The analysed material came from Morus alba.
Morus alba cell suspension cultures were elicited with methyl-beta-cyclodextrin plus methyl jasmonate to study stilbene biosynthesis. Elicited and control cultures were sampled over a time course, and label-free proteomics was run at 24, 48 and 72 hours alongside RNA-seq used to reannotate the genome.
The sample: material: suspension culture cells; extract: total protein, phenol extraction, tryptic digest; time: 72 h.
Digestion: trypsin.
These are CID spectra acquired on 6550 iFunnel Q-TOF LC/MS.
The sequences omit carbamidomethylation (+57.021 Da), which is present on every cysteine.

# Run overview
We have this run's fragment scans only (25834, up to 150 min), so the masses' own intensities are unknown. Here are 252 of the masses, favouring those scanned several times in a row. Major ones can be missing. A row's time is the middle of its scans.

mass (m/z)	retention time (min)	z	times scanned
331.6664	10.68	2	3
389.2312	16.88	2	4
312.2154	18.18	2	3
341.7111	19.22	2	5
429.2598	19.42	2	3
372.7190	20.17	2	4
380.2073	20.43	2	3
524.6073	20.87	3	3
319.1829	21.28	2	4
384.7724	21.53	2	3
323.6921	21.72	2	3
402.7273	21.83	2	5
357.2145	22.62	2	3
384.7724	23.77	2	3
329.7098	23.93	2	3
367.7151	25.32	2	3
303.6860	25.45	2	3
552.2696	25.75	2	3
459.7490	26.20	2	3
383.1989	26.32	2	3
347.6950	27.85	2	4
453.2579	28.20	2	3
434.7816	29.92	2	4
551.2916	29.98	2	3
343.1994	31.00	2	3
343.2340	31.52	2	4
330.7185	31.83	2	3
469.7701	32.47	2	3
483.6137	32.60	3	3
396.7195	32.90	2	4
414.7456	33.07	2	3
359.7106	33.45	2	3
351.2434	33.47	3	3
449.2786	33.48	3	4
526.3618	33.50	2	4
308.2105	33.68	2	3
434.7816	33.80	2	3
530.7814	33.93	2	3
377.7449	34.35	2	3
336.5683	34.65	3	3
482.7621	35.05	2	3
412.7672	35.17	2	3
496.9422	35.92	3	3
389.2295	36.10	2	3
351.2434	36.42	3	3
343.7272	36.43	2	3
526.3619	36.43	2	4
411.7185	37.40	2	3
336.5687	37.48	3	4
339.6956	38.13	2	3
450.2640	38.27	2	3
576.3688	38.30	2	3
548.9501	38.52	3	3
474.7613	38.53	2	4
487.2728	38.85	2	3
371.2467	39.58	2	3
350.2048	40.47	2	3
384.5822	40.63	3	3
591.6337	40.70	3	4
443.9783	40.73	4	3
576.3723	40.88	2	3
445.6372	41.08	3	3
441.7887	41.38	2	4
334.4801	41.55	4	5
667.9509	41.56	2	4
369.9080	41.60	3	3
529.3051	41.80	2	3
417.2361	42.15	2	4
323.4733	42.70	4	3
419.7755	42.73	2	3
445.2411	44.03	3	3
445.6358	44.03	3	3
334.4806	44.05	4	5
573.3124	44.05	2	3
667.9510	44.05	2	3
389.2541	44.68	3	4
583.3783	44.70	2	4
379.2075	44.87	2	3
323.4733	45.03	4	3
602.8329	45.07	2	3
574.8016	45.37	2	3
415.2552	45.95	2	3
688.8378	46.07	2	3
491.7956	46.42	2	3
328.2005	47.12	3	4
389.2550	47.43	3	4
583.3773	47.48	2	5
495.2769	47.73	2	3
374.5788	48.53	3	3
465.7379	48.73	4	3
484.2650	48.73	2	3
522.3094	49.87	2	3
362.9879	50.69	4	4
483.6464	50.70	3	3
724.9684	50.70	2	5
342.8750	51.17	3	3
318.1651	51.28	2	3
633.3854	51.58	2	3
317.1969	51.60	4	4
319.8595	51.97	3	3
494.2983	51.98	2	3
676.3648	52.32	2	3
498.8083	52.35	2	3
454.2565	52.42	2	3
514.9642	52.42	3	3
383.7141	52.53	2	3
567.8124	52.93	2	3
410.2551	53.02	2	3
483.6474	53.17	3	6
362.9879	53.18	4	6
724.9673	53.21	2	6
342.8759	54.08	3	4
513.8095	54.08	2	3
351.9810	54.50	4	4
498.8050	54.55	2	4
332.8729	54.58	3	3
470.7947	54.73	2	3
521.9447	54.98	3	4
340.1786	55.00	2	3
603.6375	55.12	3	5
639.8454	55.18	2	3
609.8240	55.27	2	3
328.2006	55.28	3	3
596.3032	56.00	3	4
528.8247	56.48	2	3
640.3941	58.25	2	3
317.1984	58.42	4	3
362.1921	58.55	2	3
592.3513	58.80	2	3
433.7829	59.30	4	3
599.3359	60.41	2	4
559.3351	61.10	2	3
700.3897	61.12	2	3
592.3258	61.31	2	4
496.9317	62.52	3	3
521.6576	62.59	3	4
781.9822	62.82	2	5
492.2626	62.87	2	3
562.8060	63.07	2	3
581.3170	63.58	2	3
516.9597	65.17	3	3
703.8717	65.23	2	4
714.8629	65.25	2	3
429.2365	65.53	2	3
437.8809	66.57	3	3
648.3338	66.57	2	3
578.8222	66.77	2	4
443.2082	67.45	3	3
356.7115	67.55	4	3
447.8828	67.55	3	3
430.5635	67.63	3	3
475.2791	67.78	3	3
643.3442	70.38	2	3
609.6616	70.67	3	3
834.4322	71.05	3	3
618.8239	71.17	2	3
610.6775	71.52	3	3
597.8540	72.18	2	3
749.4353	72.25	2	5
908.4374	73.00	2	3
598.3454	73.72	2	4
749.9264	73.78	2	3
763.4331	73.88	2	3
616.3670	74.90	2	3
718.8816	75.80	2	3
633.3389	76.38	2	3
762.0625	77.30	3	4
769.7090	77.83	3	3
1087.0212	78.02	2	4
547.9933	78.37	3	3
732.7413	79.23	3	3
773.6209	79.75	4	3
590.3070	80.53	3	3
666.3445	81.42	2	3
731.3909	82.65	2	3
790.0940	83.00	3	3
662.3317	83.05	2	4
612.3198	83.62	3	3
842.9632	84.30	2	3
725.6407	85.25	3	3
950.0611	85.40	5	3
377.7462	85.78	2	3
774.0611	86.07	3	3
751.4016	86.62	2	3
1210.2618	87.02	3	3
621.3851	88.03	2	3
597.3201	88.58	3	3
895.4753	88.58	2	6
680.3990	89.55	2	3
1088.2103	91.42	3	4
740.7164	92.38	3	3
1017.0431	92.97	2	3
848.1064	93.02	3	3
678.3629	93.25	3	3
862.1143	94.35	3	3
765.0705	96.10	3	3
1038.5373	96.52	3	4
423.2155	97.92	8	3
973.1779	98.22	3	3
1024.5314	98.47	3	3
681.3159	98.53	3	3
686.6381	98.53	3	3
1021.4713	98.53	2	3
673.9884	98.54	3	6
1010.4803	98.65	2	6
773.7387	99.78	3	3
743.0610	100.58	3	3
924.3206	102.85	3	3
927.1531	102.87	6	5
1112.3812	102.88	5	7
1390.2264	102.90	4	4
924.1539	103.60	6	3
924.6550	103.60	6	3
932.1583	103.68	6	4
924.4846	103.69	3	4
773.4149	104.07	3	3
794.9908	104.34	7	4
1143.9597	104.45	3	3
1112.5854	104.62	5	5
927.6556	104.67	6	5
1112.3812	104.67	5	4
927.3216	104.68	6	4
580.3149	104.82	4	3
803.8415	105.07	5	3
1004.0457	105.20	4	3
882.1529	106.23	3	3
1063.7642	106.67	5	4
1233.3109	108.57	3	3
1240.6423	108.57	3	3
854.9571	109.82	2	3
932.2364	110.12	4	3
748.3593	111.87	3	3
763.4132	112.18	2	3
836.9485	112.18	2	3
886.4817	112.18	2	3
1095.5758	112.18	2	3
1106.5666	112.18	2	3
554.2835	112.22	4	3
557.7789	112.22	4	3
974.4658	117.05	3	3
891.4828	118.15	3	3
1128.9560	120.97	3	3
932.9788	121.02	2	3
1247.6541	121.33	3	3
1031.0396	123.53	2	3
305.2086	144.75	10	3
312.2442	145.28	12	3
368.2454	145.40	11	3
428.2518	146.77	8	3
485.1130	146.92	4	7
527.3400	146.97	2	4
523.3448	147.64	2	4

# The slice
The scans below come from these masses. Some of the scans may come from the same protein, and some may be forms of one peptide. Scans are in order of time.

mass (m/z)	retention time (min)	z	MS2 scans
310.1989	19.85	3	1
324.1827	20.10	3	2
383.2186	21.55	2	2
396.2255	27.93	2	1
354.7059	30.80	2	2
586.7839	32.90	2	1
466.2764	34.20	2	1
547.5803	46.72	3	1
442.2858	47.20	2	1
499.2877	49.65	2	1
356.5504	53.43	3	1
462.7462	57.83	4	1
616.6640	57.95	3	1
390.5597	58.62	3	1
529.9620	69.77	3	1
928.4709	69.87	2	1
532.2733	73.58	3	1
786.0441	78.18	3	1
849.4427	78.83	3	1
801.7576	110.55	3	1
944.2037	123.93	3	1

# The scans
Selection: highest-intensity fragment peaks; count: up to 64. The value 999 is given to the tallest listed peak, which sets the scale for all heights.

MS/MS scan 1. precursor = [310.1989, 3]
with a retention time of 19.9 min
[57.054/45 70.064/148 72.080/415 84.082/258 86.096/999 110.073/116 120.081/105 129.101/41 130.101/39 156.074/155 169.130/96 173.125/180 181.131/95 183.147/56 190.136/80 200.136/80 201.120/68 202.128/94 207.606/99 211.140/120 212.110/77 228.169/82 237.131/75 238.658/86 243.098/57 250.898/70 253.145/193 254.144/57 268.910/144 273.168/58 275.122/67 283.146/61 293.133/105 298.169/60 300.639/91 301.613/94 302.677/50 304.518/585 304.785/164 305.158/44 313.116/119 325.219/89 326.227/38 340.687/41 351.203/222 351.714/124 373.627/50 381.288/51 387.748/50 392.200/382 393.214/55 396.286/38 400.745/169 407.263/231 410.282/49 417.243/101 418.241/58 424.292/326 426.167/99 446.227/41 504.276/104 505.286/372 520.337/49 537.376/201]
Call: none found

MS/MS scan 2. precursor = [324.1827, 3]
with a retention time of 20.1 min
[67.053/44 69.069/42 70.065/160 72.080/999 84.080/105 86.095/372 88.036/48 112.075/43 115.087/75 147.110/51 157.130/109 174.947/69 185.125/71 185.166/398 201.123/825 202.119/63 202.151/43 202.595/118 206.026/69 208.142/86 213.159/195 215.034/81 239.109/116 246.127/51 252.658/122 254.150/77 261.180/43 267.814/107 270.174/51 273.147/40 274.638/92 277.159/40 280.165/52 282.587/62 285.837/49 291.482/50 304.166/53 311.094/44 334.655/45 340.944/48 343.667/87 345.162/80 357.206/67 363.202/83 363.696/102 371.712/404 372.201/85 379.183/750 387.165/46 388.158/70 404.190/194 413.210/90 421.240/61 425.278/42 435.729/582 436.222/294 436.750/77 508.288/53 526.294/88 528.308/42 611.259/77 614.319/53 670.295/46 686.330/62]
Call: DLKPLNDR, probability 80%
From: 20 kDa chaperonin, chloroplastic (L484_004086, W9R4V1, Morus notabilis), if the peptide is right
Identified fragments: immonium P at 70.07; immonium K-NH3 at 84.08; immonium L/I at 86.10; a2 at 201.12; y3++ at 202.60; y7+++ at 285.84; b3 at 357.21; y6-NH3++ at 363.20; y6++ at 371.71; y3-NH3 at 387.17; y3 at 404.19; y5 at 614.32

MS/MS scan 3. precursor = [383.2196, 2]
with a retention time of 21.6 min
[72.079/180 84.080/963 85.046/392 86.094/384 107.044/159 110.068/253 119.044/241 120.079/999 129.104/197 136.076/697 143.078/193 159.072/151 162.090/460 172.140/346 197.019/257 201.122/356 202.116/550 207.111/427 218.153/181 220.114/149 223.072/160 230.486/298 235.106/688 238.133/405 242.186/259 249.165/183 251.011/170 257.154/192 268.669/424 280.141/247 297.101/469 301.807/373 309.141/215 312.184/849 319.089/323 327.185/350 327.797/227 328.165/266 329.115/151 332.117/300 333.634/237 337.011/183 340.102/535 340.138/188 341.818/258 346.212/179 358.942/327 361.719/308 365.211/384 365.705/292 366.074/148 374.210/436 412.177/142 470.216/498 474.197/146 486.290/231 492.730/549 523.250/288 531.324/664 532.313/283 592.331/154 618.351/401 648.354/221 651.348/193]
Call: unassigned

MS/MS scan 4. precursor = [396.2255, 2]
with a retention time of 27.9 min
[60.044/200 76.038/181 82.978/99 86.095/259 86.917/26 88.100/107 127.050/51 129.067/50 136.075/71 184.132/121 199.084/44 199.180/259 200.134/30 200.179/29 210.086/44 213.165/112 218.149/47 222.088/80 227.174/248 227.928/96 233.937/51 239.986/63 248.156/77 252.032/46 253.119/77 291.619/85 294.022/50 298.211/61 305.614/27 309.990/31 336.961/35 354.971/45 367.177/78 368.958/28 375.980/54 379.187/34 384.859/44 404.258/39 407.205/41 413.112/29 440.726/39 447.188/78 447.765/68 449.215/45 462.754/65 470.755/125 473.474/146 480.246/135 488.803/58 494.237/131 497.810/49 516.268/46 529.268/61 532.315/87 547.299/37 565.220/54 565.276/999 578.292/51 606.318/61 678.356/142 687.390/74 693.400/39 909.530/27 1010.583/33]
Call: LLASMTR, probability 90%
From: Protein lap1 (L484_002065, W9RS06, Morus notabilis)
Identified fragments: immonium S at 60.04; immonium L/I at 86.10; a2 at 199.18; b2 at 227.17; b3 at 298.21; y3 at 407.21; y4 at 494.24; y5 at 565.28; y6 at 678.36

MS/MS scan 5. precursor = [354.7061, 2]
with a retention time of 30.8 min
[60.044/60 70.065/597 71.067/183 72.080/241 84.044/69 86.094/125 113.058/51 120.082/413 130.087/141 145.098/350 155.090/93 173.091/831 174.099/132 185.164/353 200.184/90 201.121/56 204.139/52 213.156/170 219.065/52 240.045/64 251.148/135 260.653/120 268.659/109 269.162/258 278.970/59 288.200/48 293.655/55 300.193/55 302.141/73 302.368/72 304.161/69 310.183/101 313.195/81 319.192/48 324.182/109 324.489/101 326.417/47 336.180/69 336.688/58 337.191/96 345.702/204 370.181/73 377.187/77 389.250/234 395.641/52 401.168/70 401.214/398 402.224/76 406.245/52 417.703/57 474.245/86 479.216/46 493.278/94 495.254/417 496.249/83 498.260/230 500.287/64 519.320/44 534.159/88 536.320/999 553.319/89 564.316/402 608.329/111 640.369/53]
Call: no reliable match

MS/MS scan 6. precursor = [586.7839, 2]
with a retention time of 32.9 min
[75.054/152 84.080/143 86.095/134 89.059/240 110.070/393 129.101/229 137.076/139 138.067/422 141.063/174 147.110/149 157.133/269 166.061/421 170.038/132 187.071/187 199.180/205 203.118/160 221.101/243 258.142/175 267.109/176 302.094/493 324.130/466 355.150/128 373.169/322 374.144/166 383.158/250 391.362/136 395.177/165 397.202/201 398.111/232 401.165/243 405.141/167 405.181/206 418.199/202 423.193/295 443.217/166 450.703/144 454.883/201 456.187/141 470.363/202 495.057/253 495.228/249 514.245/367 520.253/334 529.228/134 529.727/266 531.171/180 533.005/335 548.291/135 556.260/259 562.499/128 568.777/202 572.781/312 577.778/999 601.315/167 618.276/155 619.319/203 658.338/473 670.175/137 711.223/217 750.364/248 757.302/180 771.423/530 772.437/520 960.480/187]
Call: [Formyl]-HTGVMVGMGQK, probability 85%
From: Actin-7 (L484_007901, W9REV6, Morus notabilis)
Identified fragments: immonium K-NH3 at 84.08; immonium H at 110.07; y1-H2O at 129.10; a1 at 138.07; y1 at 147.11; b1 at 166.06; y2-NH3 at 258.14; b2 at 267.11; b3 at 324.13; b4-H2O at 405.18; b4 at 423.19; y5 at 520.25; precursor-H2O++ at 577.78; y6 at 619.32; y7 at 750.36

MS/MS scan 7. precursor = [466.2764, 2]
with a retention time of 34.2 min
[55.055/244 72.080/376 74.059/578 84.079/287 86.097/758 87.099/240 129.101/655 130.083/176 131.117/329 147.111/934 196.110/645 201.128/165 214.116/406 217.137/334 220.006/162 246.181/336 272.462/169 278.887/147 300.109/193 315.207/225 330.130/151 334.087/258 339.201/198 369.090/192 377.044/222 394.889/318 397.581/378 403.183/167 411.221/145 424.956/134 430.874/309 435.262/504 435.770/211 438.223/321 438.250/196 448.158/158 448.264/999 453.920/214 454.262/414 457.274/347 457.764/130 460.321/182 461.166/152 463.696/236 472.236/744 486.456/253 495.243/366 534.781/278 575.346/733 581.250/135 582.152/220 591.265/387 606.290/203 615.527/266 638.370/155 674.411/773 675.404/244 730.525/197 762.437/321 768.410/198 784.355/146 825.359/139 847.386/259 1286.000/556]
Call: [Formyl]-TKVDITVK, probability 85%; alternatively T[Formyl]KVDITVK, probability 5%
From: 20 kDa chaperonin, chloroplastic (L484_004086, W9R4V1, Morus notabilis)
Identified fragments for the leading candidate: immonium V at 72.08; immonium L/I at 86.10; y1-H2O at 129.10; y1 at 147.11; y2 at 246.18; b3-H2O at 339.20; precursor-H2O++ at 457.27; precursor-NH3++ at 457.76; y4 at 460.32; b4 at 472.24; y5 at 575.35; y6 at 674.41; b7-NH3 at 768.41

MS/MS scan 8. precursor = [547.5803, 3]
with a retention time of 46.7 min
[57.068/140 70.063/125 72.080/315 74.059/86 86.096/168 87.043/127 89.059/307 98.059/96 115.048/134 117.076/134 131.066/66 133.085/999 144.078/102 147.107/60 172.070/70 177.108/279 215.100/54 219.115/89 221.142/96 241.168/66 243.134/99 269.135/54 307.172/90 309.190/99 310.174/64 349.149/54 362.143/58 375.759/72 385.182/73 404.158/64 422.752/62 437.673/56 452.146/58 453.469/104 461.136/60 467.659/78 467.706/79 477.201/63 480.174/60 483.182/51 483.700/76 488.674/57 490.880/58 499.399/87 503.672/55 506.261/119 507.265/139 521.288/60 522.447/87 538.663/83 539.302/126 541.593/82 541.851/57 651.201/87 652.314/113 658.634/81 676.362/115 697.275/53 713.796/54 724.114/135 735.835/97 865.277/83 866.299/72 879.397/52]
Call: unassigned

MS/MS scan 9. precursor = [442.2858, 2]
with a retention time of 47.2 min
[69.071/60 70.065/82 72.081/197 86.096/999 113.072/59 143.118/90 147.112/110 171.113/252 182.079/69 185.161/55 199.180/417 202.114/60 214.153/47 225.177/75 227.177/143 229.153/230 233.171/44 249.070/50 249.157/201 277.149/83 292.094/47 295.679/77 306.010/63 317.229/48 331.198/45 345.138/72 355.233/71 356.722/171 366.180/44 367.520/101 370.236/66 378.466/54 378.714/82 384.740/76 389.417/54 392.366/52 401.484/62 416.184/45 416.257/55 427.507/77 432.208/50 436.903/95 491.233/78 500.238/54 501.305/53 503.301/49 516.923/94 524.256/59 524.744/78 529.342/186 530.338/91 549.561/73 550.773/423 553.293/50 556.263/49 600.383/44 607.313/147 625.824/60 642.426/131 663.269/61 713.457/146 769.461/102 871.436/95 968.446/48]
Call: VAALLLQR, probability 90%
From: Diphosphomevalonate decarboxylase (MVD, A0A0M5KK79, Morus alba)
Identified fragments: immonium V at 72.08; immonium L/I at 86.10; a2 at 143.12; b2 at 171.11; a3 at 214.15; b4 at 355.23; y3 at 416.26; y4 at 529.34; y5 at 642.43; y6 at 713.46

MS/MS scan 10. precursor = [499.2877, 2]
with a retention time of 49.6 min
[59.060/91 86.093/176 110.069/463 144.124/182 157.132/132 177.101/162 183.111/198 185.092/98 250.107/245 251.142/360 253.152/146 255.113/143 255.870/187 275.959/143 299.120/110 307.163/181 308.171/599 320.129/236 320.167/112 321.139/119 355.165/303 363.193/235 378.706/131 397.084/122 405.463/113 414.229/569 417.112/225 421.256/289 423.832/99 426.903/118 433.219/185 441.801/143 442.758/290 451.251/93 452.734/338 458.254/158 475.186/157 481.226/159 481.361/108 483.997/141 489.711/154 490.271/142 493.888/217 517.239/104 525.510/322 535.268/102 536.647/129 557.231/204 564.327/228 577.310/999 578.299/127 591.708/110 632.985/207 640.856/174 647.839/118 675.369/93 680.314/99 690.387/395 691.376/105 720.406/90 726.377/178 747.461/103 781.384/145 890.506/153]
Call: GIHIPSAFR, probability 80%
From: Peptidase C14 caspase domain-containing protein (L484_019225, W9QR00, Morus notabilis), if the peptide is right
Identified fragments: immonium H at 110.07; b3 at 308.17; y7++ at 414.23; b4 at 421.26; y5 at 577.31; y6 at 690.39

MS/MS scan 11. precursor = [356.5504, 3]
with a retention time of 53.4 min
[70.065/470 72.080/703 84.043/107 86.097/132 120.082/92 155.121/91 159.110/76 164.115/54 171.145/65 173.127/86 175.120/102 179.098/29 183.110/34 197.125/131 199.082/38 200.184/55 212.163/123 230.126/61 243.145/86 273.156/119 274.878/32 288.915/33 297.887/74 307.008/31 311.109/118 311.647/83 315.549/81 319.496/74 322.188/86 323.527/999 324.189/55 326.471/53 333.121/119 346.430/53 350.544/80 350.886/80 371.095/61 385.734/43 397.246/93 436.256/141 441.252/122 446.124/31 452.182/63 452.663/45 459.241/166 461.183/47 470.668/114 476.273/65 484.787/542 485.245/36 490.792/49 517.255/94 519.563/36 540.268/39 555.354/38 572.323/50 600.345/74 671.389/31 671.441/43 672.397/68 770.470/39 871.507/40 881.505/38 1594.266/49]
Call: VPTVVLHFR, probability 99%
From: Aspartic proteinase nepenthesin-1 (L484_017553, W9R017, Morus notabilis)
Identified fragments: immonium P at 70.07; immonium V at 72.08; immonium L/I at 86.10; immonium F at 120.08; y1 at 175.12; b2 at 197.13; y3++ at 230.13; y2 at 322.19; y8+++ at 323.53; precursor-H2O+++ at 350.54; y6++ at 385.73; b4 at 397.25; y7++ at 436.26; y3 at 459.24; y8-NH3++ at 476.27; y8++ at 484.79; y4 at 572.32; y5 at 671.39; y6 at 770.47; y7 at 871.51

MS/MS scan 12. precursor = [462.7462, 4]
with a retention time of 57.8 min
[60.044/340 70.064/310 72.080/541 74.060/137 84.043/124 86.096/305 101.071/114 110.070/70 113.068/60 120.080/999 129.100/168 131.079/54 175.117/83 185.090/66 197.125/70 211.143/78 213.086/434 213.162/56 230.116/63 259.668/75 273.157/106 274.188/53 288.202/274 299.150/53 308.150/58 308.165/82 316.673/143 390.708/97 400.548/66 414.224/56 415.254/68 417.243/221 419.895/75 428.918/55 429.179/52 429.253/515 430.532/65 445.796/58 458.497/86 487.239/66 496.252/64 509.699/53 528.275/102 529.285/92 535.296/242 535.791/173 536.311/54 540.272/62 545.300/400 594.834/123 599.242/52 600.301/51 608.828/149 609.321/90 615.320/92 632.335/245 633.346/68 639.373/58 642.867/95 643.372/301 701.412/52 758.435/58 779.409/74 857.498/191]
Call: VLHHTIGVPDFSQELR, probability 90%
From: pyruvate decarboxylase (L484_012030, W9QRW2, Morus notabilis)
Identified fragments: immonium S at 60.04; immonium P at 70.06; immonium V at 72.08; immonium T at 74.06; immonium L/I at 86.10; immonium Q at 101.07; immonium H at 110.07; immonium F at 120.08; y1 at 175.12; int(PD) at 213.09; b2 at 213.16; y4++ at 273.16; y2 at 288.20; y5-NH3++ at 308.17; y5++ at 316.67; y3 at 417.24; b8++ at 429.25; precursor-NH3++++ at 458.50; y8-H2O++ at 487.24; y8++ at 496.25; y4-NH3 at 528.28; b10++ at 535.30; y4 at 545.30; b11++ at 608.83; y5-NH3 at 615.32; y5 at 632.34; b6 at 701.41; b7 at 758.44; y6 at 779.41; b8 at 857.50

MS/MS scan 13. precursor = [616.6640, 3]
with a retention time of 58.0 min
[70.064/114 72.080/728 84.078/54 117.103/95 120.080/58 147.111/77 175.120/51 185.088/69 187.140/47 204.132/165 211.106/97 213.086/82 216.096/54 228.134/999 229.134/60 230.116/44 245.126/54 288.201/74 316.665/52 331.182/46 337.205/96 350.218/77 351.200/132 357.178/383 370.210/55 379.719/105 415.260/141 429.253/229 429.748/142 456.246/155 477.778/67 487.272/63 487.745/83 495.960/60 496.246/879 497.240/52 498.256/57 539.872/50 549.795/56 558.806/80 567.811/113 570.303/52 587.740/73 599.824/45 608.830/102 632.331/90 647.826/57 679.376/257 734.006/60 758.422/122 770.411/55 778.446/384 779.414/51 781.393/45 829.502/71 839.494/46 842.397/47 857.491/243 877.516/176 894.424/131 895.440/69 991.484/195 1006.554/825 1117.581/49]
Same neutral mass as scan 12, at another charge and at about the same time. The peaks in common include that scan's b8, b8++, b11++, y1, y2, y5, y6 and y8++.
Call: VLHHTIGVPDFSQELR, probability 99%
From: pyruvate decarboxylase (L484_012030, W9QRW2, Morus notabilis)
Identified fragments: immonium P at 70.06; immonium V at 72.08; immonium F at 120.08; y1 at 175.12; y2 at 288.20; b3 at 350.22; b7++ at 379.72; b8++ at 429.25; b9++ at 477.78; b4 at 487.27; y8++ at 496.25; b11-H2O++ at 599.82; b11++ at 608.83; y5 at 632.33; b7 at 758.42; y6 at 779.41; a8 at 829.50; b8-H2O at 839.49; b8 at 857.49; y7 at 894.42; y8 at 991.48
Probable co-eluting peptide: VQEVVSQIFGK, 2+, precursor 617.35. Ions: y1 at 147.11; y2 at 204.13; b2 at 228.13; y3 at 351.20; b3 at 357.18; b4 at 456.25; y6 at 679.38; y7 at 778.45; y8 at 877.52; y9 at 1006.55

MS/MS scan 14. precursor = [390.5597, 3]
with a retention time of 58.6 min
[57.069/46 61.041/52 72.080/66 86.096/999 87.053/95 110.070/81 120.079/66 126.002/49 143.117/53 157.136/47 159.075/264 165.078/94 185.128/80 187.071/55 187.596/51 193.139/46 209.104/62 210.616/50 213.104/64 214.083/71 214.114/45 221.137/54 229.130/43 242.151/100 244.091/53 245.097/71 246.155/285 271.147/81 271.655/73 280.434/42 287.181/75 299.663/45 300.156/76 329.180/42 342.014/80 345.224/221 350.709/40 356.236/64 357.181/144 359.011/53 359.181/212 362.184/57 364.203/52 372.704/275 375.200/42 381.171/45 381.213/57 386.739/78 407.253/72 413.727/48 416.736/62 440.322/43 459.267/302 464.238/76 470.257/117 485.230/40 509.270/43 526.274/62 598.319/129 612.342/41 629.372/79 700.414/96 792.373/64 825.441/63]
Call: DAGIIAGLNVAR, probability 99%
From: Luminal-binding protein 5 (L484_007819, W9RWI9, Morus notabilis)
Identified fragments: immonium V at 72.08; immonium L/I at 86.10; a2 at 159.08; int(IA) at 185.13; b2 at 187.07; y2-NH3 at 229.13; int(AGI) at 242.15; b3 at 244.09; y2 at 246.16; a4 at 329.18; y3 at 345.22; y7++ at 350.71; b4 at 357.18; y8++ at 407.25; y4 at 459.27; b5 at 470.26; b7 at 598.32; y6-NH3 at 612.34; y6 at 629.37; y7 at 700.41; b9 at 825.44

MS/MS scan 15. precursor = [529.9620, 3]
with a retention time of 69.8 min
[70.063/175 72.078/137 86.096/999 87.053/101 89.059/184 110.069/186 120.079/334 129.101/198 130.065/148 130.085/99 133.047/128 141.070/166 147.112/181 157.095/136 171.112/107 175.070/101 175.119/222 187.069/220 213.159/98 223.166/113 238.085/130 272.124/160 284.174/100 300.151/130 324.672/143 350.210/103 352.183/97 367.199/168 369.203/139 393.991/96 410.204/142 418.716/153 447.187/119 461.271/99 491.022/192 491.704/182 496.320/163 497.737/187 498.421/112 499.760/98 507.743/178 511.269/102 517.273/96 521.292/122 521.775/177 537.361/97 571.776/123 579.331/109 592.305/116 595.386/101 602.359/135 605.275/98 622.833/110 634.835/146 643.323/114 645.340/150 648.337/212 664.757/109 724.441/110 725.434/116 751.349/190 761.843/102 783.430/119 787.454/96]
Call: KDSLCFIEVIVHK, probability 90%
From: pyruvate decarboxylase (L484_012030, W9QRW2, Morus notabilis)
Identified fragments: immonium V at 72.08; immonium L/I at 86.10; immonium H at 110.07; immonium F at 120.08; y1-H2O at 129.10; y1-NH3 at 130.09; y1 at 147.11; y2 at 284.17; y4 at 496.32; y5 at 595.39; y6 at 724.44; b6 at 751.35

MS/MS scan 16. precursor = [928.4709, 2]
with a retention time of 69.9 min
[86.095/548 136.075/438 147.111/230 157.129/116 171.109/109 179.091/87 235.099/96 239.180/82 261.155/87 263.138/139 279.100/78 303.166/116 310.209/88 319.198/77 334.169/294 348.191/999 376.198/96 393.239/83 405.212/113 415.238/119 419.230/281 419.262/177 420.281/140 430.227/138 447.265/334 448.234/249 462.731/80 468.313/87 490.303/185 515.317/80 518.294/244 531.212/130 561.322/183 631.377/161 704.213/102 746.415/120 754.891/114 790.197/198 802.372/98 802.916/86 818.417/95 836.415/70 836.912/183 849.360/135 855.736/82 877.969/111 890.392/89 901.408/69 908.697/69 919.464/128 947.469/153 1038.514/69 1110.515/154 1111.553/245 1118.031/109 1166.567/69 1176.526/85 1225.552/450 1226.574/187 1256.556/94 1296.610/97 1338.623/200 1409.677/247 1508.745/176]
Call: LAYVALDYEQELETAK, probability 99%
From: Actin-7 (L484_007901, W9REV6, Morus notabilis)
Identified fragments: immonium L/I at 86.10; immonium Y at 136.08; y1 at 147.11; int(YV) at 263.14; y3 at 319.20; b3 at 348.19; int(AYVA) at 405.21; a4 at 419.26; y4-H2O at 430.23; b4 at 447.27; y4 at 448.23; a5 at 490.30; b5 at 518.29; y5 at 561.32; b6 at 631.38; b7 at 746.42; y13++ at 754.89; y7 at 818.42; y14++ at 836.42; precursor-H2O++ at 919.46; y8 at 947.47; b9 at 1038.51; y9 at 1110.52; b10 at 1166.57; y10 at 1225.55; y11 at 1338.62; y12 at 1409.68; y13 at 1508.75

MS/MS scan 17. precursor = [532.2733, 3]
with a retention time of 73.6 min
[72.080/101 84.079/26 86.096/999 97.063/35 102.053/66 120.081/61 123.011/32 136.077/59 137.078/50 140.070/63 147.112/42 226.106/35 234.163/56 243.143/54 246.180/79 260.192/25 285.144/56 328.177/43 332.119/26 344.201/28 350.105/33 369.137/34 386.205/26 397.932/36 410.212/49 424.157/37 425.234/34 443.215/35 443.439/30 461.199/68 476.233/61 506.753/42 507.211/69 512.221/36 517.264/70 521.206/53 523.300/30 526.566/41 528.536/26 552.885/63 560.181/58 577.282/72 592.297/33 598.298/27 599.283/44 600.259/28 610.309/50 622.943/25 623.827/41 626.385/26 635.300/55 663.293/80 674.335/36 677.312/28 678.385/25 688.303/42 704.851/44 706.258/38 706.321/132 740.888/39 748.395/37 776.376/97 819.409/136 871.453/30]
Call: YDDIVGILETDDVK, probability 90%
From: 20 kDa chaperonin, chloroplastic (L484_004086, W9R4V1, Morus notabilis)
Identified fragments: immonium V at 72.08; immonium K-NH3 at 84.08; immonium L/I at 86.10; immonium E at 102.05; immonium Y at 136.08; y1 at 147.11; y2 at 246.18; y7++ at 410.21; int(DDIV) at 443.22; y4 at 476.23; b4 at 507.21; y5 at 577.28; a6 at 635.30; b6 at 663.29; y6-H2O at 688.30; y6 at 706.32; b7 at 776.38; y7 at 819.41; b8-H2O at 871.45

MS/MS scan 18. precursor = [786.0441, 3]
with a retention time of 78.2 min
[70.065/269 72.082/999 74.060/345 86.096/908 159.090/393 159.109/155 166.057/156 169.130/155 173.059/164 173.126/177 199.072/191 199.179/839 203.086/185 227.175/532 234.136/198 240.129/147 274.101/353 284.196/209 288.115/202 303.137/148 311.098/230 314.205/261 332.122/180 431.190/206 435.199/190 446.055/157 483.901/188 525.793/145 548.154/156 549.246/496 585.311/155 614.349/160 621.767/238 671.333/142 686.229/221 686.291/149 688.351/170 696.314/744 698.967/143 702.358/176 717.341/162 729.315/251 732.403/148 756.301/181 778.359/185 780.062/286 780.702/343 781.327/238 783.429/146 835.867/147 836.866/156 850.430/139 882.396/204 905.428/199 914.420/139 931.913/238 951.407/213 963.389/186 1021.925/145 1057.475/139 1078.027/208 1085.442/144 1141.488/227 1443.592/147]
Call: LLSSETAVIAETGDSWFNCQK, probability 99%
From: pyruvate decarboxylase (L484_012030, W9QRW2, Morus notabilis)
Identified fragments: immonium V at 72.08; y1++ at 74.06; immonium L/I at 86.10; immonium W at 159.09; a2 at 199.18; b2 at 227.18; int(TGD) at 274.10; int(AVI) at 284.20; b3 at 314.21; y3 at 435.20; y4 at 549.25; y10++ at 621.77; y11++ at 686.29; y5 at 696.31; b7 at 702.36; y13++ at 778.36; b8-H2O at 783.43; y6 at 882.40; y7-H2O at 951.41; y9 at 1141.49

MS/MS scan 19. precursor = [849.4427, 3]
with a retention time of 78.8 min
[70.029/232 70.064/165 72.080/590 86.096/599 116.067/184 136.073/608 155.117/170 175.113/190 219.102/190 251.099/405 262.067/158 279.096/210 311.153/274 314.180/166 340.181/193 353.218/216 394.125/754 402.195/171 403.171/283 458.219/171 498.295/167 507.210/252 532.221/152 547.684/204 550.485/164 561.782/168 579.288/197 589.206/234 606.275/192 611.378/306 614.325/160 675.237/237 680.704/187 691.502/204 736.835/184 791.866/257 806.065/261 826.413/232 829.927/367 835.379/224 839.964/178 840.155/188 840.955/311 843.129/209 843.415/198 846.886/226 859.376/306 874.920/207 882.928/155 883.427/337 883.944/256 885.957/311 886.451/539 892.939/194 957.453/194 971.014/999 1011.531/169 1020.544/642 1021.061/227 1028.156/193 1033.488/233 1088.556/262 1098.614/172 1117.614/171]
Relative to scan 17, this peptide measures about 951.51 Da heavier. Recurring here: that scan's b4. Moved by the same mass, divided by the ion's charge: scan 17's y1 to 1098.61 (y9 here), y7++ to 885.96 (y15++ here).
Call: YDDIVGILETDDVKDLKPLNDR, probability 90%
From: 20 kDa chaperonin, chloroplastic (L484_004086, W9R4V1, Morus notabilis)
Identified fragments: immonium P at 70.06; immonium V at 72.08; immonium L/I at 86.10; immonium Y at 136.07; a2 at 251.10; b2 at 279.10; b3 at 394.13; int(DDVK) at 458.22; b4 at 507.21; b5 at 606.28; y5 at 614.33; y15++ at 885.96; y17++ at 971.01; y18-H2O++ at 1011.53; y18++ at 1020.54; y9 at 1098.61

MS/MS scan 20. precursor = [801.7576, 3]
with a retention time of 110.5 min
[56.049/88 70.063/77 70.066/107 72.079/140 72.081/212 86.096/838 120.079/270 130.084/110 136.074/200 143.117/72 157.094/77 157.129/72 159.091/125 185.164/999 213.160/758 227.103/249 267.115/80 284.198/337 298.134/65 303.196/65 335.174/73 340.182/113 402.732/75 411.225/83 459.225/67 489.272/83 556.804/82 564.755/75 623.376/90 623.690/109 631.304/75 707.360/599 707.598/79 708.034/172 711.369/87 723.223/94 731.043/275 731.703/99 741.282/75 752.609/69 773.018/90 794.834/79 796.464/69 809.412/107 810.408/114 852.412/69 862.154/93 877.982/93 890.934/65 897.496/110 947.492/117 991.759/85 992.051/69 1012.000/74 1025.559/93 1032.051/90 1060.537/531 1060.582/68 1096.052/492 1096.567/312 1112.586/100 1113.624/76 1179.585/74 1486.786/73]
Call: IVAPELYMAFGVSGAIQHLAGMK, probability 99%
From: Electron transfer flavoprotein alpha subunit C-terminal domain-containing protein (L484_000227, W9SFV2, Morus notabilis)
Identified fragments: immonium P at 70.07; immonium V at 72.08; immonium L/I at 86.10; immonium F at 120.08; y1-NH3 at 130.08; immonium Y at 136.07; a2 at 185.16; b2 at 213.16; int(PE) at 227.10; b3 at 284.20; y3 at 335.17; int(APEL) at 411.23; y11++ at 556.80; b6 at 623.38; y20+++ at 707.36; y21+++ at 731.04; y16++ at 809.41; y17++ at 890.93; y8 at 897.50; y18++ at 947.49; y19++ at 1012.00; y10 at 1025.56; y20++ at 1060.54; y21++ at 1096.05; y11 at 1112.59; y15 at 1486.79

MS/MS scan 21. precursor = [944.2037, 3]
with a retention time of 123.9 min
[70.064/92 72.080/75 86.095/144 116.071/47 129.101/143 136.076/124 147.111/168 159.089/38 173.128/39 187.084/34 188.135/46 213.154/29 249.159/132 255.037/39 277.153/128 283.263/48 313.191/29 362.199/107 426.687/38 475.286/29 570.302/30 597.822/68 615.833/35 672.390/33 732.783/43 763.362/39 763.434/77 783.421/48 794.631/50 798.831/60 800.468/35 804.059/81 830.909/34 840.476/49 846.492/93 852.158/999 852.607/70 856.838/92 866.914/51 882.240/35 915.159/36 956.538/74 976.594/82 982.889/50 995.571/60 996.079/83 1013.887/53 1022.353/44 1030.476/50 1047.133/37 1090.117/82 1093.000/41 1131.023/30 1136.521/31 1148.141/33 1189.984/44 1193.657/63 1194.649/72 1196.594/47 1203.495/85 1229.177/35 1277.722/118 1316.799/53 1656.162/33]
Call: YLPPELQVVLISATLPHEILEITNK, probability 90%
From: RNA helicase (L484_014963, W9SYJ0, Morus notabilis)
Identified fragments: immonium P at 70.06; immonium V at 72.08; immonium L/I at 86.10; y1-H2O at 129.10; immonium Y at 136.08; y1 at 147.11; a2 at 249.16; b2 at 277.15; y3 at 362.20; y4 at 475.29; y14++ at 783.42; y18++ at 995.57; y18++ isotope at 996.08; y10 at 1193.66; y22++ at 1229.18; y23++ at 1277.72

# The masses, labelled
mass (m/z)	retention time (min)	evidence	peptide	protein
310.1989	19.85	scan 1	no label	-
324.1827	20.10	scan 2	DLKPLNDR (uncertain)	20 kDa chaperonin, chloroplastic (W9R4V1), if the peptide is right
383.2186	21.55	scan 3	no label	-
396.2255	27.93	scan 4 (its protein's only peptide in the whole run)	LLASMTR	Protein lap1 (W9RS06) (rests on one peptide)
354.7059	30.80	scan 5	no label	-
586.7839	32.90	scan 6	[Formyl]-HTGVMVGMGQK	Actin-7 (W9REV6)
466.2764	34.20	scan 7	[Formyl]-TKVDITVK (site uncertain)	20 kDa chaperonin, chloroplastic (W9R4V1)
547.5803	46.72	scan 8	no label	-
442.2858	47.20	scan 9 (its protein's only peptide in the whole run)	VAALLLQR	MVD (rests on one peptide)
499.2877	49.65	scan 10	GIHIPSAFR (uncertain)	Peptidase C14 caspase domain-containing protein (W9QR00), if the peptide is right
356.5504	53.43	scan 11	VPTVVLHFR	Aspartic proteinase nepenthesin-1 (W9R017)
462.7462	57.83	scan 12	VLHHTIGVPDFSQELR	pyruvate decarboxylase (W9QRW2)
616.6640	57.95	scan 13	VLHHTIGVPDFSQELR	pyruvate decarboxylase (W9QRW2)
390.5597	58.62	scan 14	DAGIIAGLNVAR	Luminal-binding protein 5 (W9RWI9)
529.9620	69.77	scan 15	KDSLCFIEVIVHK	pyruvate decarboxylase (W9QRW2)
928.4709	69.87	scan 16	LAYVALDYEQELETAK	Actin-7 (W9REV6)
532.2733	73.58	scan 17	YDDIVGILETDDVK	20 kDa chaperonin, chloroplastic (W9R4V1)
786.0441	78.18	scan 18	LLSSETAVIAETGDSWFNCQK	pyruvate decarboxylase (W9QRW2)
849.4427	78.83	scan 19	YDDIVGILETDDVKDLKPLNDR	20 kDa chaperonin, chloroplastic (W9R4V1)
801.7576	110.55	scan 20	IVAPELYMAFGVSGAIQHLAGMK	Electron transfer flavoprotein alpha subunit C-terminal domain-containing protein (W9SFV2)
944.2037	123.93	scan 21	YLPPELQVVLISATLPHEILEITNK	RNA helicase (W9SYJ0)

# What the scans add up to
- Scans 6 and 16: 2 peptides of Actin-7 (L484_007901, W9REV6, Morus notabilis). These scans cover residues 42-52 and 218-233 of its 377 residues.
- Scans 7, 17 and 19: 3 peptides of 20 kDa chaperonin, chloroplastic (L484_004086, W9R4V1, Morus notabilis). These scans cover residues 113-120 and 147-168 of its 255 residues. Scan 2 may belong here too.
- Scans 12, 13, 15 and 18: 3 peptides of pyruvate decarboxylase (L484_012030, W9QRW2, Morus notabilis). These scans cover residues 152-167, 420-440 and 569-581 of its 606 residues.